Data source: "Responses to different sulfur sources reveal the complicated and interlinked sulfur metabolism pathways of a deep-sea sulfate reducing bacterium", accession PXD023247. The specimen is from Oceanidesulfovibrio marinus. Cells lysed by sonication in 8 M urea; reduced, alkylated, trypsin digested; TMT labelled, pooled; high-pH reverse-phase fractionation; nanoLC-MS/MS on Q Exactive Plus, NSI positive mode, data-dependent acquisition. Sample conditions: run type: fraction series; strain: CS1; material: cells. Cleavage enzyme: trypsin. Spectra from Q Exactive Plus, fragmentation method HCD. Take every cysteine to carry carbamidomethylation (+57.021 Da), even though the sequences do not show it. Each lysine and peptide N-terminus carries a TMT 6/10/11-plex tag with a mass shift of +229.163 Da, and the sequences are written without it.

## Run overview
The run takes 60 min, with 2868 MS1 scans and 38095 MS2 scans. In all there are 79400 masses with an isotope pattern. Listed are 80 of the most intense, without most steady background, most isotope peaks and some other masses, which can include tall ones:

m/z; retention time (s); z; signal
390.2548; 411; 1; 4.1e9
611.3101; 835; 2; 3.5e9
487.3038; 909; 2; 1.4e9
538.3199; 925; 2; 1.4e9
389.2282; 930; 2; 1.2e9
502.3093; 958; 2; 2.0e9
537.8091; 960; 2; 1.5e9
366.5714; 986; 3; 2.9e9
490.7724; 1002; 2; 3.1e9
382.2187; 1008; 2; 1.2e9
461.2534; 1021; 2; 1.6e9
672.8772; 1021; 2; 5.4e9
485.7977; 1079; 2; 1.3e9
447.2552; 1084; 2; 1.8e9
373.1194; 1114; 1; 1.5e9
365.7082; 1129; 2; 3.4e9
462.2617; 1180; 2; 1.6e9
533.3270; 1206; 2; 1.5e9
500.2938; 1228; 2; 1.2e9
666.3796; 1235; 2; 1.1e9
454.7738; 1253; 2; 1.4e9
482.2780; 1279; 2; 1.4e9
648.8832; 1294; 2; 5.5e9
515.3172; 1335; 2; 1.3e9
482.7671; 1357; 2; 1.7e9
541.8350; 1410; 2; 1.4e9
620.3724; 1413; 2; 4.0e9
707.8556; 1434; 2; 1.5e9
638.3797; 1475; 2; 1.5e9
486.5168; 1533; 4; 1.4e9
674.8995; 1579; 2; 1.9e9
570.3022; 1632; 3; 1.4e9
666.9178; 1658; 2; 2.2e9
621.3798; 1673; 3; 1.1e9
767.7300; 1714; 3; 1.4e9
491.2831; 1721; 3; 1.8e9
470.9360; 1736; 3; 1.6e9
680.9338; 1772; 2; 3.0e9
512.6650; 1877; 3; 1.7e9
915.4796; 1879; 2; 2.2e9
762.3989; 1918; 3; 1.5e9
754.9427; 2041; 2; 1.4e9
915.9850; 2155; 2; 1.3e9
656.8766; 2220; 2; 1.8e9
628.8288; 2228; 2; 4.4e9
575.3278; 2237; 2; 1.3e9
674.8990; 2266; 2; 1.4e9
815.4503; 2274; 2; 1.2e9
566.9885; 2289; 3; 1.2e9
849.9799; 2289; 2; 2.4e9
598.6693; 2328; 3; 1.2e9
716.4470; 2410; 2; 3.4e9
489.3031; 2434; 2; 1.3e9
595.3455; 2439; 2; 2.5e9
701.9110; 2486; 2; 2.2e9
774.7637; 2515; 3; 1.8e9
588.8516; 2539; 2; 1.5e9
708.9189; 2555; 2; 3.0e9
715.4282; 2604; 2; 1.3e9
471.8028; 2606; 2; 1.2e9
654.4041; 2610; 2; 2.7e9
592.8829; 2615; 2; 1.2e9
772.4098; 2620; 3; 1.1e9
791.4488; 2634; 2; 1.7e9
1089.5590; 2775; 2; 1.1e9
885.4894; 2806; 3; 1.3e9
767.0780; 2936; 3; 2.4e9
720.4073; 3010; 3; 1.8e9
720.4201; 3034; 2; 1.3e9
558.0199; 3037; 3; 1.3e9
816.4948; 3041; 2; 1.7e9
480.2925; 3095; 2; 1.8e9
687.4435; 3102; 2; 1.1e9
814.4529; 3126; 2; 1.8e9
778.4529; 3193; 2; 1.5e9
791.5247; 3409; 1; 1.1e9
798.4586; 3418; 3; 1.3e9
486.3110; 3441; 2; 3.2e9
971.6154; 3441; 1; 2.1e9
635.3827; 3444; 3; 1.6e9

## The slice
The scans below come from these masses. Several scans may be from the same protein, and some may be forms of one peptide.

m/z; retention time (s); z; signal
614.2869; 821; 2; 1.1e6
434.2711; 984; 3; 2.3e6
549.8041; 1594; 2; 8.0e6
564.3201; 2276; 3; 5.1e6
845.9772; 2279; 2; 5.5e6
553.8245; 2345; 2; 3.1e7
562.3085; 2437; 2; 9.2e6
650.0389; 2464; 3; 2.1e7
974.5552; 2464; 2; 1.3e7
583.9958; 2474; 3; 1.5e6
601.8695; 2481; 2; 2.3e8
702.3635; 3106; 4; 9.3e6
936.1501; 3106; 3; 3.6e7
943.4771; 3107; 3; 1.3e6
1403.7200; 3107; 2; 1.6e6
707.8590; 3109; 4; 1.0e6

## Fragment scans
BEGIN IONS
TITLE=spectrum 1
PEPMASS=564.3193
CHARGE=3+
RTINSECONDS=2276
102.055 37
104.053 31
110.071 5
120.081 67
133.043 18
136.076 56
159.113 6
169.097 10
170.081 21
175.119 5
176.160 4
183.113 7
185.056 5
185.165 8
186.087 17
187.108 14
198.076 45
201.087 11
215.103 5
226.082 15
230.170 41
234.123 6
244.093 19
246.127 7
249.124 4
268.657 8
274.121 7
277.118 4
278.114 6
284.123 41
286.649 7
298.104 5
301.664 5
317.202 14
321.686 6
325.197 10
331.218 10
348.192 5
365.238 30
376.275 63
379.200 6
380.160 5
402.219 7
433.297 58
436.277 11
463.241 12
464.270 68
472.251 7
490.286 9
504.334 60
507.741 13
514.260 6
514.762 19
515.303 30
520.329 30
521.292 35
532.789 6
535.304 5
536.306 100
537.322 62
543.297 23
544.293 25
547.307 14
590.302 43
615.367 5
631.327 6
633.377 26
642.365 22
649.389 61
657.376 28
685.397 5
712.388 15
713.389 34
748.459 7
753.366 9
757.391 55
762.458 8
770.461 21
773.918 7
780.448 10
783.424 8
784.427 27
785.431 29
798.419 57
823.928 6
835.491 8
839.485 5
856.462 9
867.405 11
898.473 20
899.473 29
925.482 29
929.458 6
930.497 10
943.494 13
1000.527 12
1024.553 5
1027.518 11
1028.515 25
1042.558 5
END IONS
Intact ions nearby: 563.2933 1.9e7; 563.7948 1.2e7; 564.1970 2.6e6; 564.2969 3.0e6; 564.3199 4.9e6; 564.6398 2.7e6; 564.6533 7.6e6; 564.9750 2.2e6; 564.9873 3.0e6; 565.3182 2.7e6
Suggested sequence: TPDVDVSVICK - 99%
From: CBS domain-containing protein (DQK91_06255, A0A6P1ZJS4)
Peak identities: 133.043 imm C(cam); 230.170 tag ion; 268.657 y2^2+; 325.197 y3^2+; 331.218 b1; 376.275 y1; 515.303 a3; 536.306 y2; 543.297 b3; 642.365 b4; 649.389 y3; 748.459 y4; 757.391 b5; 835.491 y5; 856.462 b6; 925.482 b7-18; 943.494 b7; 1024.553 b8-18; 1042.558 b8

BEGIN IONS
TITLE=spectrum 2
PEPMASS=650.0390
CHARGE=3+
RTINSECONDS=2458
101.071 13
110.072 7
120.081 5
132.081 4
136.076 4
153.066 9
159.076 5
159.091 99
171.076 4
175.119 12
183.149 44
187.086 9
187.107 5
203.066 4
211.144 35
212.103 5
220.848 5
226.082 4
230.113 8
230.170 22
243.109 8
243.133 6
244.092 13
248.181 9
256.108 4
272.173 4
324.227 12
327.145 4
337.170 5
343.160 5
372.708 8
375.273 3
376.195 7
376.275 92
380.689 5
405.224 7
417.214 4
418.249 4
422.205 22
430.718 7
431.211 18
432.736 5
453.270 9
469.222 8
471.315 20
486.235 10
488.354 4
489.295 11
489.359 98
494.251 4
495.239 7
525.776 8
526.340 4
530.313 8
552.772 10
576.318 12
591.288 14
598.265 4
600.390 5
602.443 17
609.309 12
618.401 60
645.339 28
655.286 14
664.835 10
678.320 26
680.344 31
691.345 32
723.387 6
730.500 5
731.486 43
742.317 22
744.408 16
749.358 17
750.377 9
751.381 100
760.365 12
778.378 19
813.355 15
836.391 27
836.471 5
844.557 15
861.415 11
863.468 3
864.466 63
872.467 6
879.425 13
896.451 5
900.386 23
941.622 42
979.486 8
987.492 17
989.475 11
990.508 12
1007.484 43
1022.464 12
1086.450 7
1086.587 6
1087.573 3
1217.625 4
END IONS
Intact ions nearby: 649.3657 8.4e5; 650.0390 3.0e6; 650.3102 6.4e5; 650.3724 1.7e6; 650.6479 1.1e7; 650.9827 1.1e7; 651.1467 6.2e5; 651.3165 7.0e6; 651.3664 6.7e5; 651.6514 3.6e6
Suggested sequence: TSASDSTQPLLELK - 99%
From: ABC transporter ATP-binding protein (E8L03_13500, A0ABX6NH04)
Peak identities: 101.071 imm Q; 230.170 tag ion; 324.227 internal-PLL; 376.275 y1; 418.249 b2; 453.270 internal-PLLE; 471.315 y6^2+; 489.359 y2; 526.340 y7-18^2+; 576.318 b4; 600.390 y3-18; 618.401 y3; 691.345 b5; 731.486 y4; 760.365 b6-18; 778.378 b6; 861.415 b7-18; 879.425 b7; 941.622 y6; 979.486 a8; 989.475 b8-18; 1007.484 b8; 1217.625 b10
Likely also present: YSEAAIWSASGEFM[Oxidation]R/3 at m/z 650.65, with 175.119 y1; 469.222 y3; 598.265 y4; 609.309 b3; 655.286 y5; 680.344 b4; 742.317 y6; 751.381 b5; 813.355 y7; 864.466 b6; 900.386 y8

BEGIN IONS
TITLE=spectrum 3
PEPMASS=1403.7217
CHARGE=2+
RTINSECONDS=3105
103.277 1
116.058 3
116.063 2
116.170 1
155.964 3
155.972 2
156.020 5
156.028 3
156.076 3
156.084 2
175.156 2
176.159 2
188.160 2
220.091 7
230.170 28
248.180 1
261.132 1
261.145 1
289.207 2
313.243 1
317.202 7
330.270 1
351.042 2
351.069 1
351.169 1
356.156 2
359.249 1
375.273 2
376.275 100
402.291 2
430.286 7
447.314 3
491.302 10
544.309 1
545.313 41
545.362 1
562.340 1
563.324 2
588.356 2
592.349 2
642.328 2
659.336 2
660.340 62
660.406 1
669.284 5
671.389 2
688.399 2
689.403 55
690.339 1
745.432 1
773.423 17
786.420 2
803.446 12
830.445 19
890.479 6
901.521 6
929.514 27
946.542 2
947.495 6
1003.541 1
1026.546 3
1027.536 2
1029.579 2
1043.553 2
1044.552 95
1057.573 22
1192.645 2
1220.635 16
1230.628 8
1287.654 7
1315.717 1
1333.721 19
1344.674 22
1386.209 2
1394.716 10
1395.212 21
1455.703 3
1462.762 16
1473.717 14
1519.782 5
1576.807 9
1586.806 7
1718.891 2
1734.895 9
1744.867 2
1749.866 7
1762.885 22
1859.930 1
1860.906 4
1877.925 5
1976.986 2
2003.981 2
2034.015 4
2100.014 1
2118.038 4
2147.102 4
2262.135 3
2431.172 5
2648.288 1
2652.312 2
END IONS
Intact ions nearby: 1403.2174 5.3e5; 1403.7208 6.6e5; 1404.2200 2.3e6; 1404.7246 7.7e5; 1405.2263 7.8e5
Suggested sequence: SLDDLGVQYIEGGWPGSNPTDK - 99%
From: Citramalate synthase (E8L03_14865, A0ABX6NJC9)
Peak identities: 230.170 tag ion; 289.207 a1; 317.202 b1; 356.156 internal-PGSN; 359.249 y1-17; 376.275 y1; 402.291 a2; 430.286 b2; 491.302 y2; 545.313 b3; 592.349 y3; 642.328 b4-18; 660.340 b4; 671.389 y4-18; 689.403 y4; 745.432 a5; 773.423 b5; 786.420 y5-17; 803.446 y5; 830.445 b6; 890.479 y6; 901.521 a7; 929.514 b7; 947.495 y7; 1026.546 y8-18; 1029.579 a8; 1044.552 y8; 1057.573 b8; 1192.645 a9; 1220.635 b9; 1230.628 y9; 1287.654 y10; 1315.717 b10-18; 1333.721 b10; 1344.674 y11; 1394.716 precursor-18^2+; 1395.212 precursor-17^2+; 1455.703 y12-18; 1462.762 b11; 1473.717 y12; 1519.782 b12; 1576.807 b13; 1586.806 y13; 1734.895 a14; 1744.867 b14-18; 1749.866 y14; 1762.885 b14; 1859.930 b15; 1860.906 y15-17; 1877.925 y15; 1976.986 y16; 2003.981 b17; 2034.015 y17; 2100.014 b18-18; 2118.038 b18; 2147.102 y18; 2262.135 y19; 2431.172 b21

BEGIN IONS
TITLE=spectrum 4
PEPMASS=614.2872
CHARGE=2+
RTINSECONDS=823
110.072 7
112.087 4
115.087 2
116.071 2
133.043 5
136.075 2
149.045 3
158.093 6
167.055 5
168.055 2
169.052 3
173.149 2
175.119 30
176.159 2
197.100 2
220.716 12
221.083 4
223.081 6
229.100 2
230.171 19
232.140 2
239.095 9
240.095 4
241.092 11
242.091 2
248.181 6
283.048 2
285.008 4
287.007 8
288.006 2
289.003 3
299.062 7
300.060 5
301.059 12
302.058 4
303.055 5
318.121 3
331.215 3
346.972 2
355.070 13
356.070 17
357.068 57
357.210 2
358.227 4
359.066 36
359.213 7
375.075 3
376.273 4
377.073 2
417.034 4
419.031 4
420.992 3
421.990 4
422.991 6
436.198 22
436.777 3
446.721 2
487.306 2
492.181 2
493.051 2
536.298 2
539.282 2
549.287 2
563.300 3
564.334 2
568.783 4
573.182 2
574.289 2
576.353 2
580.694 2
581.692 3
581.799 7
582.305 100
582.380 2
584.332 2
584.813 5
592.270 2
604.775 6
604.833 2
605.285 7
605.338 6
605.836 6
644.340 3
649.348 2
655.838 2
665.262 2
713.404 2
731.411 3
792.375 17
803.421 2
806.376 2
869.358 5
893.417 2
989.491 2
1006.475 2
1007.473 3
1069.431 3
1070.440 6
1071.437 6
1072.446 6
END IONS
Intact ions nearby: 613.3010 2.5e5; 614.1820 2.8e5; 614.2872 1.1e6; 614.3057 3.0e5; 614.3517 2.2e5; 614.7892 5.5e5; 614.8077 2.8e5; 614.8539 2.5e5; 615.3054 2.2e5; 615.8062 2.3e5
Suggested sequence: EGFGGDTCR - 95%
From: Acetate--CoA ligase family protein (E8L03_11465, A0ABX6NHH9)
Peak identities: 112.087 imm R-17; 133.043 imm C(cam); 158.093 y1-17; 175.119 y1; 230.171 tag ion; 318.121 y2-17; 331.215 a1; 359.213 b1; 436.198 y3; 563.300 b3; 605.285 precursor-18^2+; 665.262 y6; 792.375 b6; 869.358 y8; 893.417 b7

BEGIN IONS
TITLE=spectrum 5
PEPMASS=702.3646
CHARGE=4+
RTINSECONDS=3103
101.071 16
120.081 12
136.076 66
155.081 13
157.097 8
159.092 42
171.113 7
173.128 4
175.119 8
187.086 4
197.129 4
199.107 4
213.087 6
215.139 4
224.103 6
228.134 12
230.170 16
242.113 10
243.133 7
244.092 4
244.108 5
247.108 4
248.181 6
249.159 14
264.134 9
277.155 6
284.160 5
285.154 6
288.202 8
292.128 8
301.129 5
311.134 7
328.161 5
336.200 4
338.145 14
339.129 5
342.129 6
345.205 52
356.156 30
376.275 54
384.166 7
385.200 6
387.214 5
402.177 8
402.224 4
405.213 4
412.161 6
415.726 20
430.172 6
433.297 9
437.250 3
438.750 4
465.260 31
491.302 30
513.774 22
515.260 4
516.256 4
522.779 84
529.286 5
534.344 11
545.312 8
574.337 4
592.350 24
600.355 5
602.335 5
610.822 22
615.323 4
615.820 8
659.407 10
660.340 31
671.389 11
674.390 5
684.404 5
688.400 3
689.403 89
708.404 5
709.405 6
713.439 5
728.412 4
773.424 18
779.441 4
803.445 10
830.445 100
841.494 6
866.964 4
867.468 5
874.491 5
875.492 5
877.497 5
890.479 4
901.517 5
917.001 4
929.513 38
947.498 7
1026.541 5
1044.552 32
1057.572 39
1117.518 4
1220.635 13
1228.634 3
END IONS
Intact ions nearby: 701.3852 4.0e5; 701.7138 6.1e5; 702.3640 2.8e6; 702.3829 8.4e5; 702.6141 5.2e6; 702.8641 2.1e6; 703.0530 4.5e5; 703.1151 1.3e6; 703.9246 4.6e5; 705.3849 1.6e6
Same neutral mass as scan 3, in a different charge state and at about the same time. The peaks in common include that scan's y1, y2, y3, y4, y5, y6, y7 and y8.
Suggested sequence: SLDDLGVQYIEGGWPGSNPTDK - 99%
From: Citramalate synthase (E8L03_14865, A0ABX6NJC9)
Peak identities: 101.071 imm Q; 136.076 imm Y; 155.081 internal-PG; 157.097 internal-GV; 159.092 imm W; 171.113 internal-LG; 199.107 internal-PT; 215.139 internal-IE-28; 224.103 internal-PGS-18; 228.134 internal-VQ; 230.170 tag ion; 242.113 internal-PGS; 243.133 internal-IE; 244.092 internal-EGG; 244.108 internal-GW; 249.159 internal-YI-28; 264.134 internal-QY-28; 277.155 internal-YI; 285.154 internal-GVQ; 292.128 internal-QY; 301.129 internal-GGW; 336.200 y4-18^2+; 345.205 y4^2+; 356.156 internal-PGSN; 376.275 y1; 402.224 y5^2+; 405.213 internal-QYI; 430.172 internal-EGGW; 491.302 y2; 513.774 y8-18^2+; 522.779 y8^2+; 545.312 b3; 574.337 y3-18; 592.350 y3; 615.820 y9^2+; 660.340 b4; 671.389 y4-18; 689.403 y4; 773.424 b5; 803.445 y5; 830.445 b6; 890.479 y6; 901.517 a7; 929.513 b7; 947.498 y7; 1026.541 y8-18; 1044.552 y8; 1057.572 b8; 1220.635 b9

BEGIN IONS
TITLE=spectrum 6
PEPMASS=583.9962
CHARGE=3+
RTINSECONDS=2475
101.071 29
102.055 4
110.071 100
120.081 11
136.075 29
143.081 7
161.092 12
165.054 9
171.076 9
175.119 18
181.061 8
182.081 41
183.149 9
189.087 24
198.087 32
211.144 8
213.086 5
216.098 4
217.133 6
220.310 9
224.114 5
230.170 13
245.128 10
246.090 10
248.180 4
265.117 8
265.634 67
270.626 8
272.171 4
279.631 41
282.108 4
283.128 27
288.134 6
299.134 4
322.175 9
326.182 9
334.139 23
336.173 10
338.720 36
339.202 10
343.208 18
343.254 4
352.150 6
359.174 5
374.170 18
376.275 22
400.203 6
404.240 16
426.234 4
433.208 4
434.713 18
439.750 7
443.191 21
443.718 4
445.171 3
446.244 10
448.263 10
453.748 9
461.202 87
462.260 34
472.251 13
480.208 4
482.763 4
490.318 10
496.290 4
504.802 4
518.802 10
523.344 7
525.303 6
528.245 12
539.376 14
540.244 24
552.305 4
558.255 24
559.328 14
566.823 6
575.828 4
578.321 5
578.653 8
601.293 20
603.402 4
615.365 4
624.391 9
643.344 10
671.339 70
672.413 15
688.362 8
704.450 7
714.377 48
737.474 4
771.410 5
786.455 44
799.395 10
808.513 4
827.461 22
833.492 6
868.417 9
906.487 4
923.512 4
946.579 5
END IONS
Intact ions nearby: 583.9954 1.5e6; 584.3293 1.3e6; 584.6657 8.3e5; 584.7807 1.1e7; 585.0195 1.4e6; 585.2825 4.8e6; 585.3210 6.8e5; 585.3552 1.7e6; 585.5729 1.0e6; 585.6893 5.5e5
Suggested sequence: TDLINHLIEEPAR - 99%
From: CBS domain-containing protein (DQK91_06255, A0A6P1ZJS4)
Peak identities: 102.055 imm E; 110.071 imm H; 175.119 y1; 230.170 tag ion; 326.182 y3-17; 343.208 y3; 446.244 b2; 453.748 b6-17^2+; 462.260 b6^2+; 472.251 y4; 482.763 y8^2+; 518.802 b7^2+; 559.328 b3; 578.321 precursor-17^3+; 578.653 precursor-17^3+ isotope; 601.293 y5; 672.413 b4; 714.377 y6; 786.455 b5; 827.461 y7; 906.487 b6-17; 923.512 b6

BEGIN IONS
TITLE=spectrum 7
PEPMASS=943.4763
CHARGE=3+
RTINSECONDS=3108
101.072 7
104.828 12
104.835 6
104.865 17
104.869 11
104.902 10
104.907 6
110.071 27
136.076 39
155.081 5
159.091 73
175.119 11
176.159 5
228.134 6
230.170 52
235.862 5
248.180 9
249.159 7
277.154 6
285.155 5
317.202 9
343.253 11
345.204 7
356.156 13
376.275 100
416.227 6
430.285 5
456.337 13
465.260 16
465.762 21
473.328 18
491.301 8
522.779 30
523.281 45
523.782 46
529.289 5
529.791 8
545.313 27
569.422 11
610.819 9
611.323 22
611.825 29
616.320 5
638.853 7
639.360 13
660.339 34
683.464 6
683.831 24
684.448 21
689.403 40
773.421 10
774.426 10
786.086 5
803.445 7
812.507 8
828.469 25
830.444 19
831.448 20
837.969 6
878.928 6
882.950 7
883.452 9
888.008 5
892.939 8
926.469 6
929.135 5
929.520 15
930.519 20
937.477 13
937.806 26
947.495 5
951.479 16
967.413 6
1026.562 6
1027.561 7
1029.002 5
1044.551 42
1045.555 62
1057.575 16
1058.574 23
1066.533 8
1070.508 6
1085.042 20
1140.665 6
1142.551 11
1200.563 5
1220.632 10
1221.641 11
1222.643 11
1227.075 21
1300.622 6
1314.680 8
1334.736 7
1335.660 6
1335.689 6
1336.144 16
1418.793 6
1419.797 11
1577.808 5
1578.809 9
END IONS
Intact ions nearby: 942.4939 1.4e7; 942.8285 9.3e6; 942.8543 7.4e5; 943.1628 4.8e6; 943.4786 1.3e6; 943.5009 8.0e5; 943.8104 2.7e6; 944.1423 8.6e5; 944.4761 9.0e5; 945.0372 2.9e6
Compared with scan 5, the neutral mass is about 21.98 Da heavier. Shared peaks include that scan's y1, y2, y4, y4^2+, y5, y7, y8 and y8^2+.
Suggested sequence: SLDDLGVQYIEGGWPGSNPTDK with a sodium ion in place of a proton (+21.982 Da) (unlocalised) - 90%
From: Citramalate synthase (E8L03_14865, A0ABX6NJC9)
Peak identities: 101.072 imm Q; 136.076 imm Y; 159.091 imm W; 230.170 tag ion; 285.155 internal-GVQ; 317.202 b1; 345.204 y4^2+; 356.156 internal-PGSN; 376.275 y1; 430.285 b2; 491.301 y2; 522.779 y8^2+; 545.313 b3; 660.339 b4; 689.403 y4; 773.421 b5; 803.445 y5; 830.444 b6; 831.448 b6 isotope; 929.520 b7; 937.477 precursor-18^3+; 937.806 precursor-17^3+; 947.495 y7; 1044.551 y8; 1057.575 b8; 1085.042 y18^2+; 1142.551 y19^2+; 1220.632 b9; 1221.641 b9 isotope; 1222.643 b9 2nd isotope

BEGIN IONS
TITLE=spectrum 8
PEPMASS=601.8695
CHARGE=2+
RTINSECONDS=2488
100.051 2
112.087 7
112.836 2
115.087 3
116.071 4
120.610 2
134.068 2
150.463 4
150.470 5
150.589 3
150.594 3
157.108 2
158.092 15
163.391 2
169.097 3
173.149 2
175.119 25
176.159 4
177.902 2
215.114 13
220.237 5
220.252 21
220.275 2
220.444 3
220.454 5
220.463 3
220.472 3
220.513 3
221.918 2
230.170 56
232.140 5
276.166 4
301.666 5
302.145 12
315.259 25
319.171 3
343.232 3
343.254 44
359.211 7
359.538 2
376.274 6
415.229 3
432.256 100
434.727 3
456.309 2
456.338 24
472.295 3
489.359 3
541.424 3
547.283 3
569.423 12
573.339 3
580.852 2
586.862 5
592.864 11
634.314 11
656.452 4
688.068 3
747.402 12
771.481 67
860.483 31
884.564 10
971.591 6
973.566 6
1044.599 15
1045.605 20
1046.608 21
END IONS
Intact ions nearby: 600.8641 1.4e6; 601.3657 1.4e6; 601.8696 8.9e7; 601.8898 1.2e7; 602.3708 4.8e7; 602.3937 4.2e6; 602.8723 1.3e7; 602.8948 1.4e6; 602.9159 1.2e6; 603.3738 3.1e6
Suggested sequence: ILISDLSGR - 99%
From: Citramalate synthase (E8L03_14865, A0ABX6NJC9)
Peak identities: 112.087 imm R-17; 157.108 y1-18; 158.092 y1-17; 175.119 y1; 215.114 y2-17; 230.170 tag ion; 232.140 y2; 302.145 y3-17; 315.259 a1; 319.171 y3; 343.254 b1; 415.229 y4-17; 432.256 y4; 456.338 b2; 541.424 a3; 547.283 y5; 569.423 b3; 592.864 precursor-18^2+; 634.314 y6; 656.452 b4; 747.402 y7; 771.481 b5; 860.483 y8; 884.564 b6; 971.591 b7

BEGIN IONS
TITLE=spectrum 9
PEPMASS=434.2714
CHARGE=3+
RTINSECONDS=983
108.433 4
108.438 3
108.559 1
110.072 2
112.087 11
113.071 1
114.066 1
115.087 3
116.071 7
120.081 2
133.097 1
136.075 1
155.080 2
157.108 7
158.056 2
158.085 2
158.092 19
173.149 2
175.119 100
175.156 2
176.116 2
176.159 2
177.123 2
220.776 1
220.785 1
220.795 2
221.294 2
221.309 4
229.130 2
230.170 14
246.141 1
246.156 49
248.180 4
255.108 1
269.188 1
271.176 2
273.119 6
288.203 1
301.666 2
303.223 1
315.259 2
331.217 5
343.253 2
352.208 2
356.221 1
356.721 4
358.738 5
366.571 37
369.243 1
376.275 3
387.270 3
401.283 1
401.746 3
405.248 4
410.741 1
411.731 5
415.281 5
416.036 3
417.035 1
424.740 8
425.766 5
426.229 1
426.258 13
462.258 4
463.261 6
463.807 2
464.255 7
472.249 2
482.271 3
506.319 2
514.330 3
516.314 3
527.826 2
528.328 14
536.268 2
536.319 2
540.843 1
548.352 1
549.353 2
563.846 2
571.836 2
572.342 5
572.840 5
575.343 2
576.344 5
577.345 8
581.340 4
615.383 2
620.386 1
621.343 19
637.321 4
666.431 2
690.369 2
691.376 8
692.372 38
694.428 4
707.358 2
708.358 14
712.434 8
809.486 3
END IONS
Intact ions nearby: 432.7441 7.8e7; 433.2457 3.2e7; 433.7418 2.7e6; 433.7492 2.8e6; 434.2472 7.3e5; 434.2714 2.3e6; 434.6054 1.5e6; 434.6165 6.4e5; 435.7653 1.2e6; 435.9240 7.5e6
Suggested sequence: KELPEAR - 45%
From: Citramalate synthase (E8L03_14865, A0ABX6NJC9), if the peptide is right
Peak identities: 112.087 imm R-17; 157.108 y1-18; 158.092 y1-17; 175.119 y1; 229.130 y2-17; 230.170 tag ion; 246.156 y2; 358.738 b2^2+; 415.281 b3^2+; 463.807 b4^2+; 472.249 y4; 528.328 b5^2+; 563.846 b6^2+

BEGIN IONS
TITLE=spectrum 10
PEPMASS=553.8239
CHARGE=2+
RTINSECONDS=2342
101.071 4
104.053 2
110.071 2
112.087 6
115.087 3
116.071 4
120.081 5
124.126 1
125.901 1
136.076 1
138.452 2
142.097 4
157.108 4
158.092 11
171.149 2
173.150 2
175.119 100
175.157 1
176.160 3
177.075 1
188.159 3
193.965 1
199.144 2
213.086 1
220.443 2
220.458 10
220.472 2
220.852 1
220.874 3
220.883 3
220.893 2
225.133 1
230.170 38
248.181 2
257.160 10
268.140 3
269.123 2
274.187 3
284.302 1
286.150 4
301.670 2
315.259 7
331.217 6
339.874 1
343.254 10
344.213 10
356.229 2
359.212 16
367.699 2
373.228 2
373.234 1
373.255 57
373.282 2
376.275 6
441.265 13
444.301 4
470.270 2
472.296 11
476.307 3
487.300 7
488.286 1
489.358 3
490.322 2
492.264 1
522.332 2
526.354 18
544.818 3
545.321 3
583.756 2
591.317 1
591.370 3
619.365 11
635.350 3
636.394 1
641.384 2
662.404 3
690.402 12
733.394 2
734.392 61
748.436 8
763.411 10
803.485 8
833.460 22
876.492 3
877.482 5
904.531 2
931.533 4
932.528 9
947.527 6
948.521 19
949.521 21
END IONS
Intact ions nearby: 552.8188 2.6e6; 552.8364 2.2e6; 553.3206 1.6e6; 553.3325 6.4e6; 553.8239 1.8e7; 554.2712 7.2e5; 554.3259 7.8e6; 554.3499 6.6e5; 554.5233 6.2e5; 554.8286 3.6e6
Suggested sequence: EIFDVVR - 99%
From: Citramalate synthase (E8L03_14865, A0ABX6NJC9)
Peak identities: 112.087 imm R-17; 120.081 imm F; 157.108 y1-18; 158.092 y1-17; 171.149 internal-VV-28; 175.119 y1; 199.144 internal-VV; 230.170 tag ion; 257.160 y2-17; 274.187 y2; 331.217 a1; 356.229 y3-17; 359.212 b1; 373.255 y3; 444.301 a2; 470.270 y4-18; 472.296 b2; 488.286 y4; 544.818 precursor-18^2+; 545.321 precursor-18^2+ isotope; 591.370 a3; 619.365 b3; 635.350 y5; 734.392 b4; 748.436 y6; 833.460 b5; 904.531 a6; 932.528 b6

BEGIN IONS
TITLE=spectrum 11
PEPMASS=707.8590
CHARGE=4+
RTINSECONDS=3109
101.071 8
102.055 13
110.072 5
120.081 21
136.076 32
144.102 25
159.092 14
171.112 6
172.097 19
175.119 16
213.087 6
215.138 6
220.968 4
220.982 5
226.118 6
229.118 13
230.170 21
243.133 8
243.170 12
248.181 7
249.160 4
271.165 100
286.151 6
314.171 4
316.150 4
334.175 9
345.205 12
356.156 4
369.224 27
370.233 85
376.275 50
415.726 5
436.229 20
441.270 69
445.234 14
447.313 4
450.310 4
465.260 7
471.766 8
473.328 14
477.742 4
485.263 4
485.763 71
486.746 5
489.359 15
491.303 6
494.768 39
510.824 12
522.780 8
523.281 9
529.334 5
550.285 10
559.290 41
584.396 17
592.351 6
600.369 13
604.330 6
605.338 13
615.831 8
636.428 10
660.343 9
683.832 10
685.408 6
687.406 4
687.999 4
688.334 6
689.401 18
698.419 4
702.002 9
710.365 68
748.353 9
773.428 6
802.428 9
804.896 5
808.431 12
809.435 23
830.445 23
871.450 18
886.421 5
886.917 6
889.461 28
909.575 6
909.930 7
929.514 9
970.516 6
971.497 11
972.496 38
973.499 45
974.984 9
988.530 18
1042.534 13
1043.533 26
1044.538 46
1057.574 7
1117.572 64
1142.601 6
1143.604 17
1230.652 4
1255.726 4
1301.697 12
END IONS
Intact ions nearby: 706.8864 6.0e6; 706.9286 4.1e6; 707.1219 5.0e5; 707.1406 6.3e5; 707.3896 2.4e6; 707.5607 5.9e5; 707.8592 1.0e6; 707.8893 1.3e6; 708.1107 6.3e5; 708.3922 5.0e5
The same neutral mass as scan 7, in a different charge state and at about the same time. Recurring here: scan 7's b6, b7, b8, y1, y2, y4, y4^2+ and y8^2+.
Suggested sequence: SLDDLGVQYIEGGWPGSNPTDK, carrying a sodium ion in place of a proton (+21.982 Da) at an undetermined site - 75%
From: Citramalate synthase (E8L03_14865, A0ABX6NJC9), if the peptide is right
Peak identities: 101.071 imm Q; 136.076 imm Y; 159.092 imm W; 230.170 tag ion; 345.205 y4^2+; 376.275 y1; 491.303 y2; 522.780 y8^2+; 523.281 y8^2+ isotope; 592.351 y3; 660.343 b4; 689.401 y4; 748.353 y12^2+; 773.428 b5; 804.896 y13^2+; 830.445 b6; 886.421 y14^2+; 886.917 y14^2+ isotope; 929.514 b7; 1057.574 b8

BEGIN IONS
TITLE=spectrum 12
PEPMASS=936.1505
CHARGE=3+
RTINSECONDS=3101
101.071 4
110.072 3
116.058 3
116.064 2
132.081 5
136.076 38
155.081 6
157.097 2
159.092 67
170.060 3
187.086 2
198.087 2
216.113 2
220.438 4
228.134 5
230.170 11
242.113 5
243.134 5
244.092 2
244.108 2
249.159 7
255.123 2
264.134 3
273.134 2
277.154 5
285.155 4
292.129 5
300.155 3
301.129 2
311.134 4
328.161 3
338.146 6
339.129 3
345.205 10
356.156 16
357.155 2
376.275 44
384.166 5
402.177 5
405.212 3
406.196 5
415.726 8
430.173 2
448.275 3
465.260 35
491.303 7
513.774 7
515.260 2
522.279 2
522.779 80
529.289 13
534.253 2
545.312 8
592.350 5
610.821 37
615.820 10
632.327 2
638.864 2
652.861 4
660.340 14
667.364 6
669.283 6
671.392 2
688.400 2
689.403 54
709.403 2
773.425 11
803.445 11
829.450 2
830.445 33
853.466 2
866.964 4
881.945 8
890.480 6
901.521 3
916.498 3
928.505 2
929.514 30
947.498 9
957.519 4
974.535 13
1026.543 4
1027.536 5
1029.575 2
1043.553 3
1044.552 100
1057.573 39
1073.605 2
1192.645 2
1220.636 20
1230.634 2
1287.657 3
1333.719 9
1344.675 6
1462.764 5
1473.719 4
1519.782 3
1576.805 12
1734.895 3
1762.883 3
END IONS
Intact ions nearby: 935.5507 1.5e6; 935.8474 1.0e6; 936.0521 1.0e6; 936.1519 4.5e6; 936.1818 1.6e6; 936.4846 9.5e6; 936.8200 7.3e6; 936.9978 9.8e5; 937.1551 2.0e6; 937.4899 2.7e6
The same neutral mass as scan 5, at another charge and at about the same time. Shared peaks include scan 5's y4, y4^2+, y5, y6, y7, y8, y8^2+ and y9^2+.
Suggested sequence: SLDDLGVQYIEGGWPGSNPTDK - 99%
From: Citramalate synthase (E8L03_14865, A0ABX6NJC9)
Peak identities: 101.071 imm Q; 136.076 imm Y; 155.081 internal-PG; 157.097 internal-GV; 159.092 imm W; 216.113 internal-GW-28; 228.134 internal-VQ; 230.170 tag ion; 242.113 internal-PGS; 243.134 internal-IE; 244.092 internal-EGG; 244.108 internal-GW; 249.159 internal-YI-28; 264.134 internal-QY-28; 277.154 internal-YI; 285.155 internal-GVQ; 292.129 internal-QY; 300.155 internal-IEG; 301.129 internal-GGW; 345.205 y4^2+; 356.156 internal-PGSN; 376.275 y1; 405.212 internal-QYI; 406.196 internal-YIE; 430.173 internal-EGGW; 491.303 y2; 513.774 y8-18^2+; 522.779 y8^2+; 534.253 internal-QYIE; 545.312 b3; 592.350 y3; 615.820 y9^2+; 660.340 b4; 671.392 y4-18; 689.403 y4; 773.425 b5; 803.445 y5; 830.445 b6; 890.480 y6; 901.521 a7; 929.514 b7; 947.498 y7; 1026.543 y8-18; 1029.575 a8; 1044.552 y8; 1057.573 b8; 1192.645 a9; 1220.636 b9; 1230.634 y9; 1287.657 y10; 1333.719 b10; 1344.675 y11; 1462.764 b11; 1473.719 y12; 1519.782 b12; 1576.805 b13; 1734.895 a14; 1762.883 b14

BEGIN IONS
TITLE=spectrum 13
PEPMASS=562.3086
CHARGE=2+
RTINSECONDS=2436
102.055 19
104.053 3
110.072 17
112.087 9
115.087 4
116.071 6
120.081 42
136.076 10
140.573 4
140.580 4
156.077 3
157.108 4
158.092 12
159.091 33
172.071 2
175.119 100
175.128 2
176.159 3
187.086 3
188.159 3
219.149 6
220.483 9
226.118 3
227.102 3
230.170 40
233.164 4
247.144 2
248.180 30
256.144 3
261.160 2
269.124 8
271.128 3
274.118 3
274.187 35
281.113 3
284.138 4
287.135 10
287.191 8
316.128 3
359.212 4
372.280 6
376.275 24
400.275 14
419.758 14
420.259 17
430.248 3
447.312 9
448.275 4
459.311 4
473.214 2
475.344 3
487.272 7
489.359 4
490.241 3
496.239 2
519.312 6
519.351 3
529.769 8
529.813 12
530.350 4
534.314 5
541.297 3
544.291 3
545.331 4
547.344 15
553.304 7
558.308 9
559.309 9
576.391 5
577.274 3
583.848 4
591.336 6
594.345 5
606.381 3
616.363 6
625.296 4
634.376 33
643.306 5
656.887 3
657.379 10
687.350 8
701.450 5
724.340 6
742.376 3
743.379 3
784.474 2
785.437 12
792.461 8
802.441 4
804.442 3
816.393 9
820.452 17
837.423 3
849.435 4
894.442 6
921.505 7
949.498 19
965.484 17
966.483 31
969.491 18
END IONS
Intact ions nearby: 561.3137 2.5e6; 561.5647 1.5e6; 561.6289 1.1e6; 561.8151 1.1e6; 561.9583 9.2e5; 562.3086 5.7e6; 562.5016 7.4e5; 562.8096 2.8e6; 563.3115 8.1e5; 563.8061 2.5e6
Suggested sequence: GLFSWER - 99%
From: HhH-GPD domain-containing protein (E8L03_16755, A0ABX6NLH2)
Peak identities: 102.055 imm E; 112.087 imm R-17; 120.081 imm F; 157.108 y1-18; 158.092 y1-17; 159.091 imm W; 175.119 y1; 230.170 tag ion; 287.135 y2-17; 287.191 b1; 372.280 a2; 400.275 b2; 473.214 y3-17; 490.241 y3; 519.351 a3; 547.344 b3; 553.304 precursor-18^2+; 577.274 y4; 606.381 a4; 616.363 b4-18; 634.376 b4; 724.340 y5; 792.461 a5; 802.441 b5-18; 820.452 b5; 837.423 y6; 921.505 a6; 949.498 b6

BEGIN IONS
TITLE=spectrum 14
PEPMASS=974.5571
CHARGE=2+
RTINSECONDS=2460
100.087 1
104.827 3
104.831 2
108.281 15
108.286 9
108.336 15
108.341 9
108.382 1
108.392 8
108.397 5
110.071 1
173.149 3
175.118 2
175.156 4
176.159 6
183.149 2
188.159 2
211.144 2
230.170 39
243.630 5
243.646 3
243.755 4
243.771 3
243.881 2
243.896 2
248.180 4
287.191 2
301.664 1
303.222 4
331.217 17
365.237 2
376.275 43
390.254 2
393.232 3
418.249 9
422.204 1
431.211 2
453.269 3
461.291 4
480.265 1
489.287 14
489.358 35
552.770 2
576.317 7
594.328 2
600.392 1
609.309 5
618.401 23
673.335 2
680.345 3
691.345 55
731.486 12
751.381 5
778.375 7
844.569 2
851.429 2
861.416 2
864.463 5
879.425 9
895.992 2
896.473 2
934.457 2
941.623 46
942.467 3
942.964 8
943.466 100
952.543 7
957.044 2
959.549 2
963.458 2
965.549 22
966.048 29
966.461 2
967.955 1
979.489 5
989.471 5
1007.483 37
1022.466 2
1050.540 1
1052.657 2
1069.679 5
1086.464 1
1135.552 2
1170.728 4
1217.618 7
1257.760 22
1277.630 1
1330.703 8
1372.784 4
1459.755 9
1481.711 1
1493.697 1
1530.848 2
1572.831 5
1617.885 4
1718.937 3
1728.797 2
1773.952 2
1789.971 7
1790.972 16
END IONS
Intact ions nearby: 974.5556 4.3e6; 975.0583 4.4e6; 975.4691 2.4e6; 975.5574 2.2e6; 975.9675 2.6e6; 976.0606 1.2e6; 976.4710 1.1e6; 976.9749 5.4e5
Same neutral mass as scan 2, in a different charge state and at about the same time. Shared peaks include scan 2's b7, b8, b10, y1, y2, y3, y4 and y6.
Suggested sequence: TSASDSTQPLLELK - 99%
From: ABC transporter ATP-binding protein (E8L03_13500, A0ABX6NH04)
Peak identities: 183.149 internal-PL-28; 211.144 internal-PL; 230.170 tag ion; 303.222 a1; 331.217 b1; 376.275 y1; 390.254 a2; 418.249 b2; 453.269 internal-PLLE; 461.291 a3; 489.287 b3; 489.358 y2; 576.317 b4; 600.392 y3-18; 618.401 y3; 673.335 b5-18; 691.345 b5; 731.486 y4; 778.375 b6; 844.569 y5; 851.429 a7; 861.416 b7-18; 879.425 b7; 941.623 y6; 965.549 precursor-18^2+; 966.048 precursor-17^2+; 979.489 a8; 989.471 b8-18; 1007.483 b8; 1052.657 y7-17; 1069.679 y7; 1170.728 y8; 1217.618 b10; 1257.760 y9; 1330.703 b11; 1372.784 y10; 1459.755 b12; 1530.848 y12; 1572.831 b13; 1617.885 y13
Likely also present: YSEAAIWSASGEFM[Oxidation]R/2 at m/z 975.47, with 175.118 y1; 480.265 b2; 609.309 b3; 680.345 b4; 751.381 b5; 864.463 b6; 1050.540 b7; 1086.464 y9; 1481.711 b12

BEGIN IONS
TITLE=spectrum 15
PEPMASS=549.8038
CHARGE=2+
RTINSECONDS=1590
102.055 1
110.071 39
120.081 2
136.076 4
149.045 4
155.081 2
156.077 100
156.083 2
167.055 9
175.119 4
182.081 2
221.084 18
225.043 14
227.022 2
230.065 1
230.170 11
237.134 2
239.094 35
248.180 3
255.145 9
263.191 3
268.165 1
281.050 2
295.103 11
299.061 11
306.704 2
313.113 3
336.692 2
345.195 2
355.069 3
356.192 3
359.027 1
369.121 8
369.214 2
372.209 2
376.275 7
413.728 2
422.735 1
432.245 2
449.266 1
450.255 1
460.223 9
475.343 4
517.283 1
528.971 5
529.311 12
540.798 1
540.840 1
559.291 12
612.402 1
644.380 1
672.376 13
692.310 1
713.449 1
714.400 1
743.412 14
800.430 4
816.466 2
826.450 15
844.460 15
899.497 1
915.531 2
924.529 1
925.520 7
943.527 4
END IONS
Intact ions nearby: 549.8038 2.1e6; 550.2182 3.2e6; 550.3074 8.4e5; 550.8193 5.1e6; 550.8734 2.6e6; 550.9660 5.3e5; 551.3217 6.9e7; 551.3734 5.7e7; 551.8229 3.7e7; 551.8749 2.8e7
Suggested sequence: DDVLATVH - 99%
From: HhH-GPD domain-containing protein (E8L03_16755, A0ABX6NLH2)
Peak identities: 110.071 imm H; 156.077 y1; 230.170 tag ion; 237.134 y2-18; 255.145 y2; 345.195 b1; 356.192 y3; 460.223 b2; 540.798 precursor-18^2+; 559.291 b3; 644.380 a4; 672.376 b4; 743.412 b5; 816.466 a6; 826.450 b6-18; 844.460 b6; 915.531 a7; 925.520 b7-18; 943.527 b7

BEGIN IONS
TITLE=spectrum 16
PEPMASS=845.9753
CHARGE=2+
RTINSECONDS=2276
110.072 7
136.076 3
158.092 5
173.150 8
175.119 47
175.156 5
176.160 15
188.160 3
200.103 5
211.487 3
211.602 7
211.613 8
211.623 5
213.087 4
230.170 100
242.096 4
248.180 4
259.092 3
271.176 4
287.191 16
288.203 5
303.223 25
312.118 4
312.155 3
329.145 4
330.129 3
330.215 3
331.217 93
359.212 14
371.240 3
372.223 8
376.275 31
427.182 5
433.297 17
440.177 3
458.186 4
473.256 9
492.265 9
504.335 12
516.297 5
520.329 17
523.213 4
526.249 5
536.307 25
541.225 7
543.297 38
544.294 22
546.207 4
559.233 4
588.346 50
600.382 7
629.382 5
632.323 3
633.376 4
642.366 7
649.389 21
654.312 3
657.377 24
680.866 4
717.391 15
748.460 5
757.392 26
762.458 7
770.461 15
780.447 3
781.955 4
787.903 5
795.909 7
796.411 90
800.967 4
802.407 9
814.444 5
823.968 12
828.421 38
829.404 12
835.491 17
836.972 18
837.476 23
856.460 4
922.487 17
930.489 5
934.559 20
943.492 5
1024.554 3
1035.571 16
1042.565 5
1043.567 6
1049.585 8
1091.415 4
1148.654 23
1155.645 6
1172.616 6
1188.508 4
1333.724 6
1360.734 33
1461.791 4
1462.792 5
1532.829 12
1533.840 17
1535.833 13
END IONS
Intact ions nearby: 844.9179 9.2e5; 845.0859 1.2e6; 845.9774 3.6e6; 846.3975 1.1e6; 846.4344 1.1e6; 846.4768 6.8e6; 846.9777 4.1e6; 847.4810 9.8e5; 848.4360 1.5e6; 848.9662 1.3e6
The same neutral mass as scan 1, in a different charge state and at about the same time. Recurring here: scan 1's b6, b7, b8, y1, y2, y3, y4 and y5.
Suggested sequence: TPDVDVSVICK - 99%
From: CBS domain-containing protein (DQK91_06255, A0A6P1ZJS4)
Peak identities: 230.170 tag ion; 303.223 a1; 312.155 internal-PDV; 330.129 internal-DVD; 331.217 b1; 376.275 y1; 427.182 internal-PDVD; 516.297 y7-18^2+; 526.249 internal-PDVDV; 536.307 y2; 543.297 b3; 642.366 b4; 649.389 y3; 680.866 y10^2+; 748.460 y4; 757.392 b5; 835.491 y5; 836.972 precursor-18^2+; 837.476 precursor-18^2+ isotope; 856.460 b6; 934.559 y6; 943.492 b7; 1024.554 b8-18; 1042.565 b8; 1043.567 b8 isotope; 1049.585 y7; 1148.654 y8; 1155.645 b9; 1360.734 y10

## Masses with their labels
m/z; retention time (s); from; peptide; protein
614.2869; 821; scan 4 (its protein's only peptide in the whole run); EGFGGDTCR; Acetate--CoA ligase family protein (A0ABX6NHH9) (rests on one peptide)
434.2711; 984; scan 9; KELPEAR (only a guess); Citramalate synthase (A0ABX6NJC9), if the peptide is right
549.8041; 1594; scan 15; DDVLATVH; HhH-GPD domain-containing protein (A0ABX6NLH2)
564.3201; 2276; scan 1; TPDVDVSVICK; CBS domain-containing protein (A0A6P1ZJS4)
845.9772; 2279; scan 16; TPDVDVSVICK; CBS domain-containing protein (A0A6P1ZJS4)
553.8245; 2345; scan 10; EIFDVVR; Citramalate synthase (A0ABX6NJC9)
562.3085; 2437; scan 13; GLFSWER; HhH-GPD domain-containing protein (A0ABX6NLH2)
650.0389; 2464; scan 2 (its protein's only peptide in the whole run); TSASDSTQPLLELK; ABC transporter ATP-binding protein (A0ABX6NH04) (rests on one peptide)
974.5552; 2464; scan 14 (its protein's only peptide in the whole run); TSASDSTQPLLELK; ABC transporter ATP-binding protein (A0ABX6NH04) (rests on one peptide)
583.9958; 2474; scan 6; TDLINHLIEEPAR; CBS domain-containing protein (A0A6P1ZJS4)
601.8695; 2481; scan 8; ILISDLSGR; Citramalate synthase (A0ABX6NJC9)
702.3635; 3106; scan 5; SLDDLGVQYIEGGWPGSNPTDK; Citramalate synthase (A0ABX6NJC9)
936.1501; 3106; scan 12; SLDDLGVQYIEGGWPGSNPTDK; Citramalate synthase (A0ABX6NJC9)
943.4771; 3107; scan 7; SLDDLGVQYIEGGWPGSNPTDK + a sodium ion in place of a proton (+21.982 Da) (site open); Citramalate synthase (A0ABX6NJC9)
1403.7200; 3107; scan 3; SLDDLGVQYIEGGWPGSNPTDK; Citramalate synthase (A0ABX6NJC9)
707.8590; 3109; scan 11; SLDDLGVQYIEGGWPGSNPTDK with a sodium ion in place of a proton (+21.982 Da) (unlocalised) (uncertain); Citramalate synthase (A0ABX6NJC9), if the peptide is right

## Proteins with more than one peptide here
- Scans 1, 6 and 16: 2 peptides of CBS domain-containing protein (DQK91_06255, A0A6P1ZJS4). These scans cover residues 278-288 and 440-452 of its 917 residues.
- Scans 3, 5, 7, 8, 10 and 12: 3 peptides of Citramalate synthase (E8L03_14865, A0ABX6NJC9). These scans cover residues 33-54, 189-195 and 330-338 of its 536 residues. Scans 9 and 11 may belong here too.
- Scans 13 and 15: 2 peptides of HhH-GPD domain-containing protein (E8L03_16755, A0ABX6NLH2). These scans cover residues 13-19 and 111-118 of its 303 residues.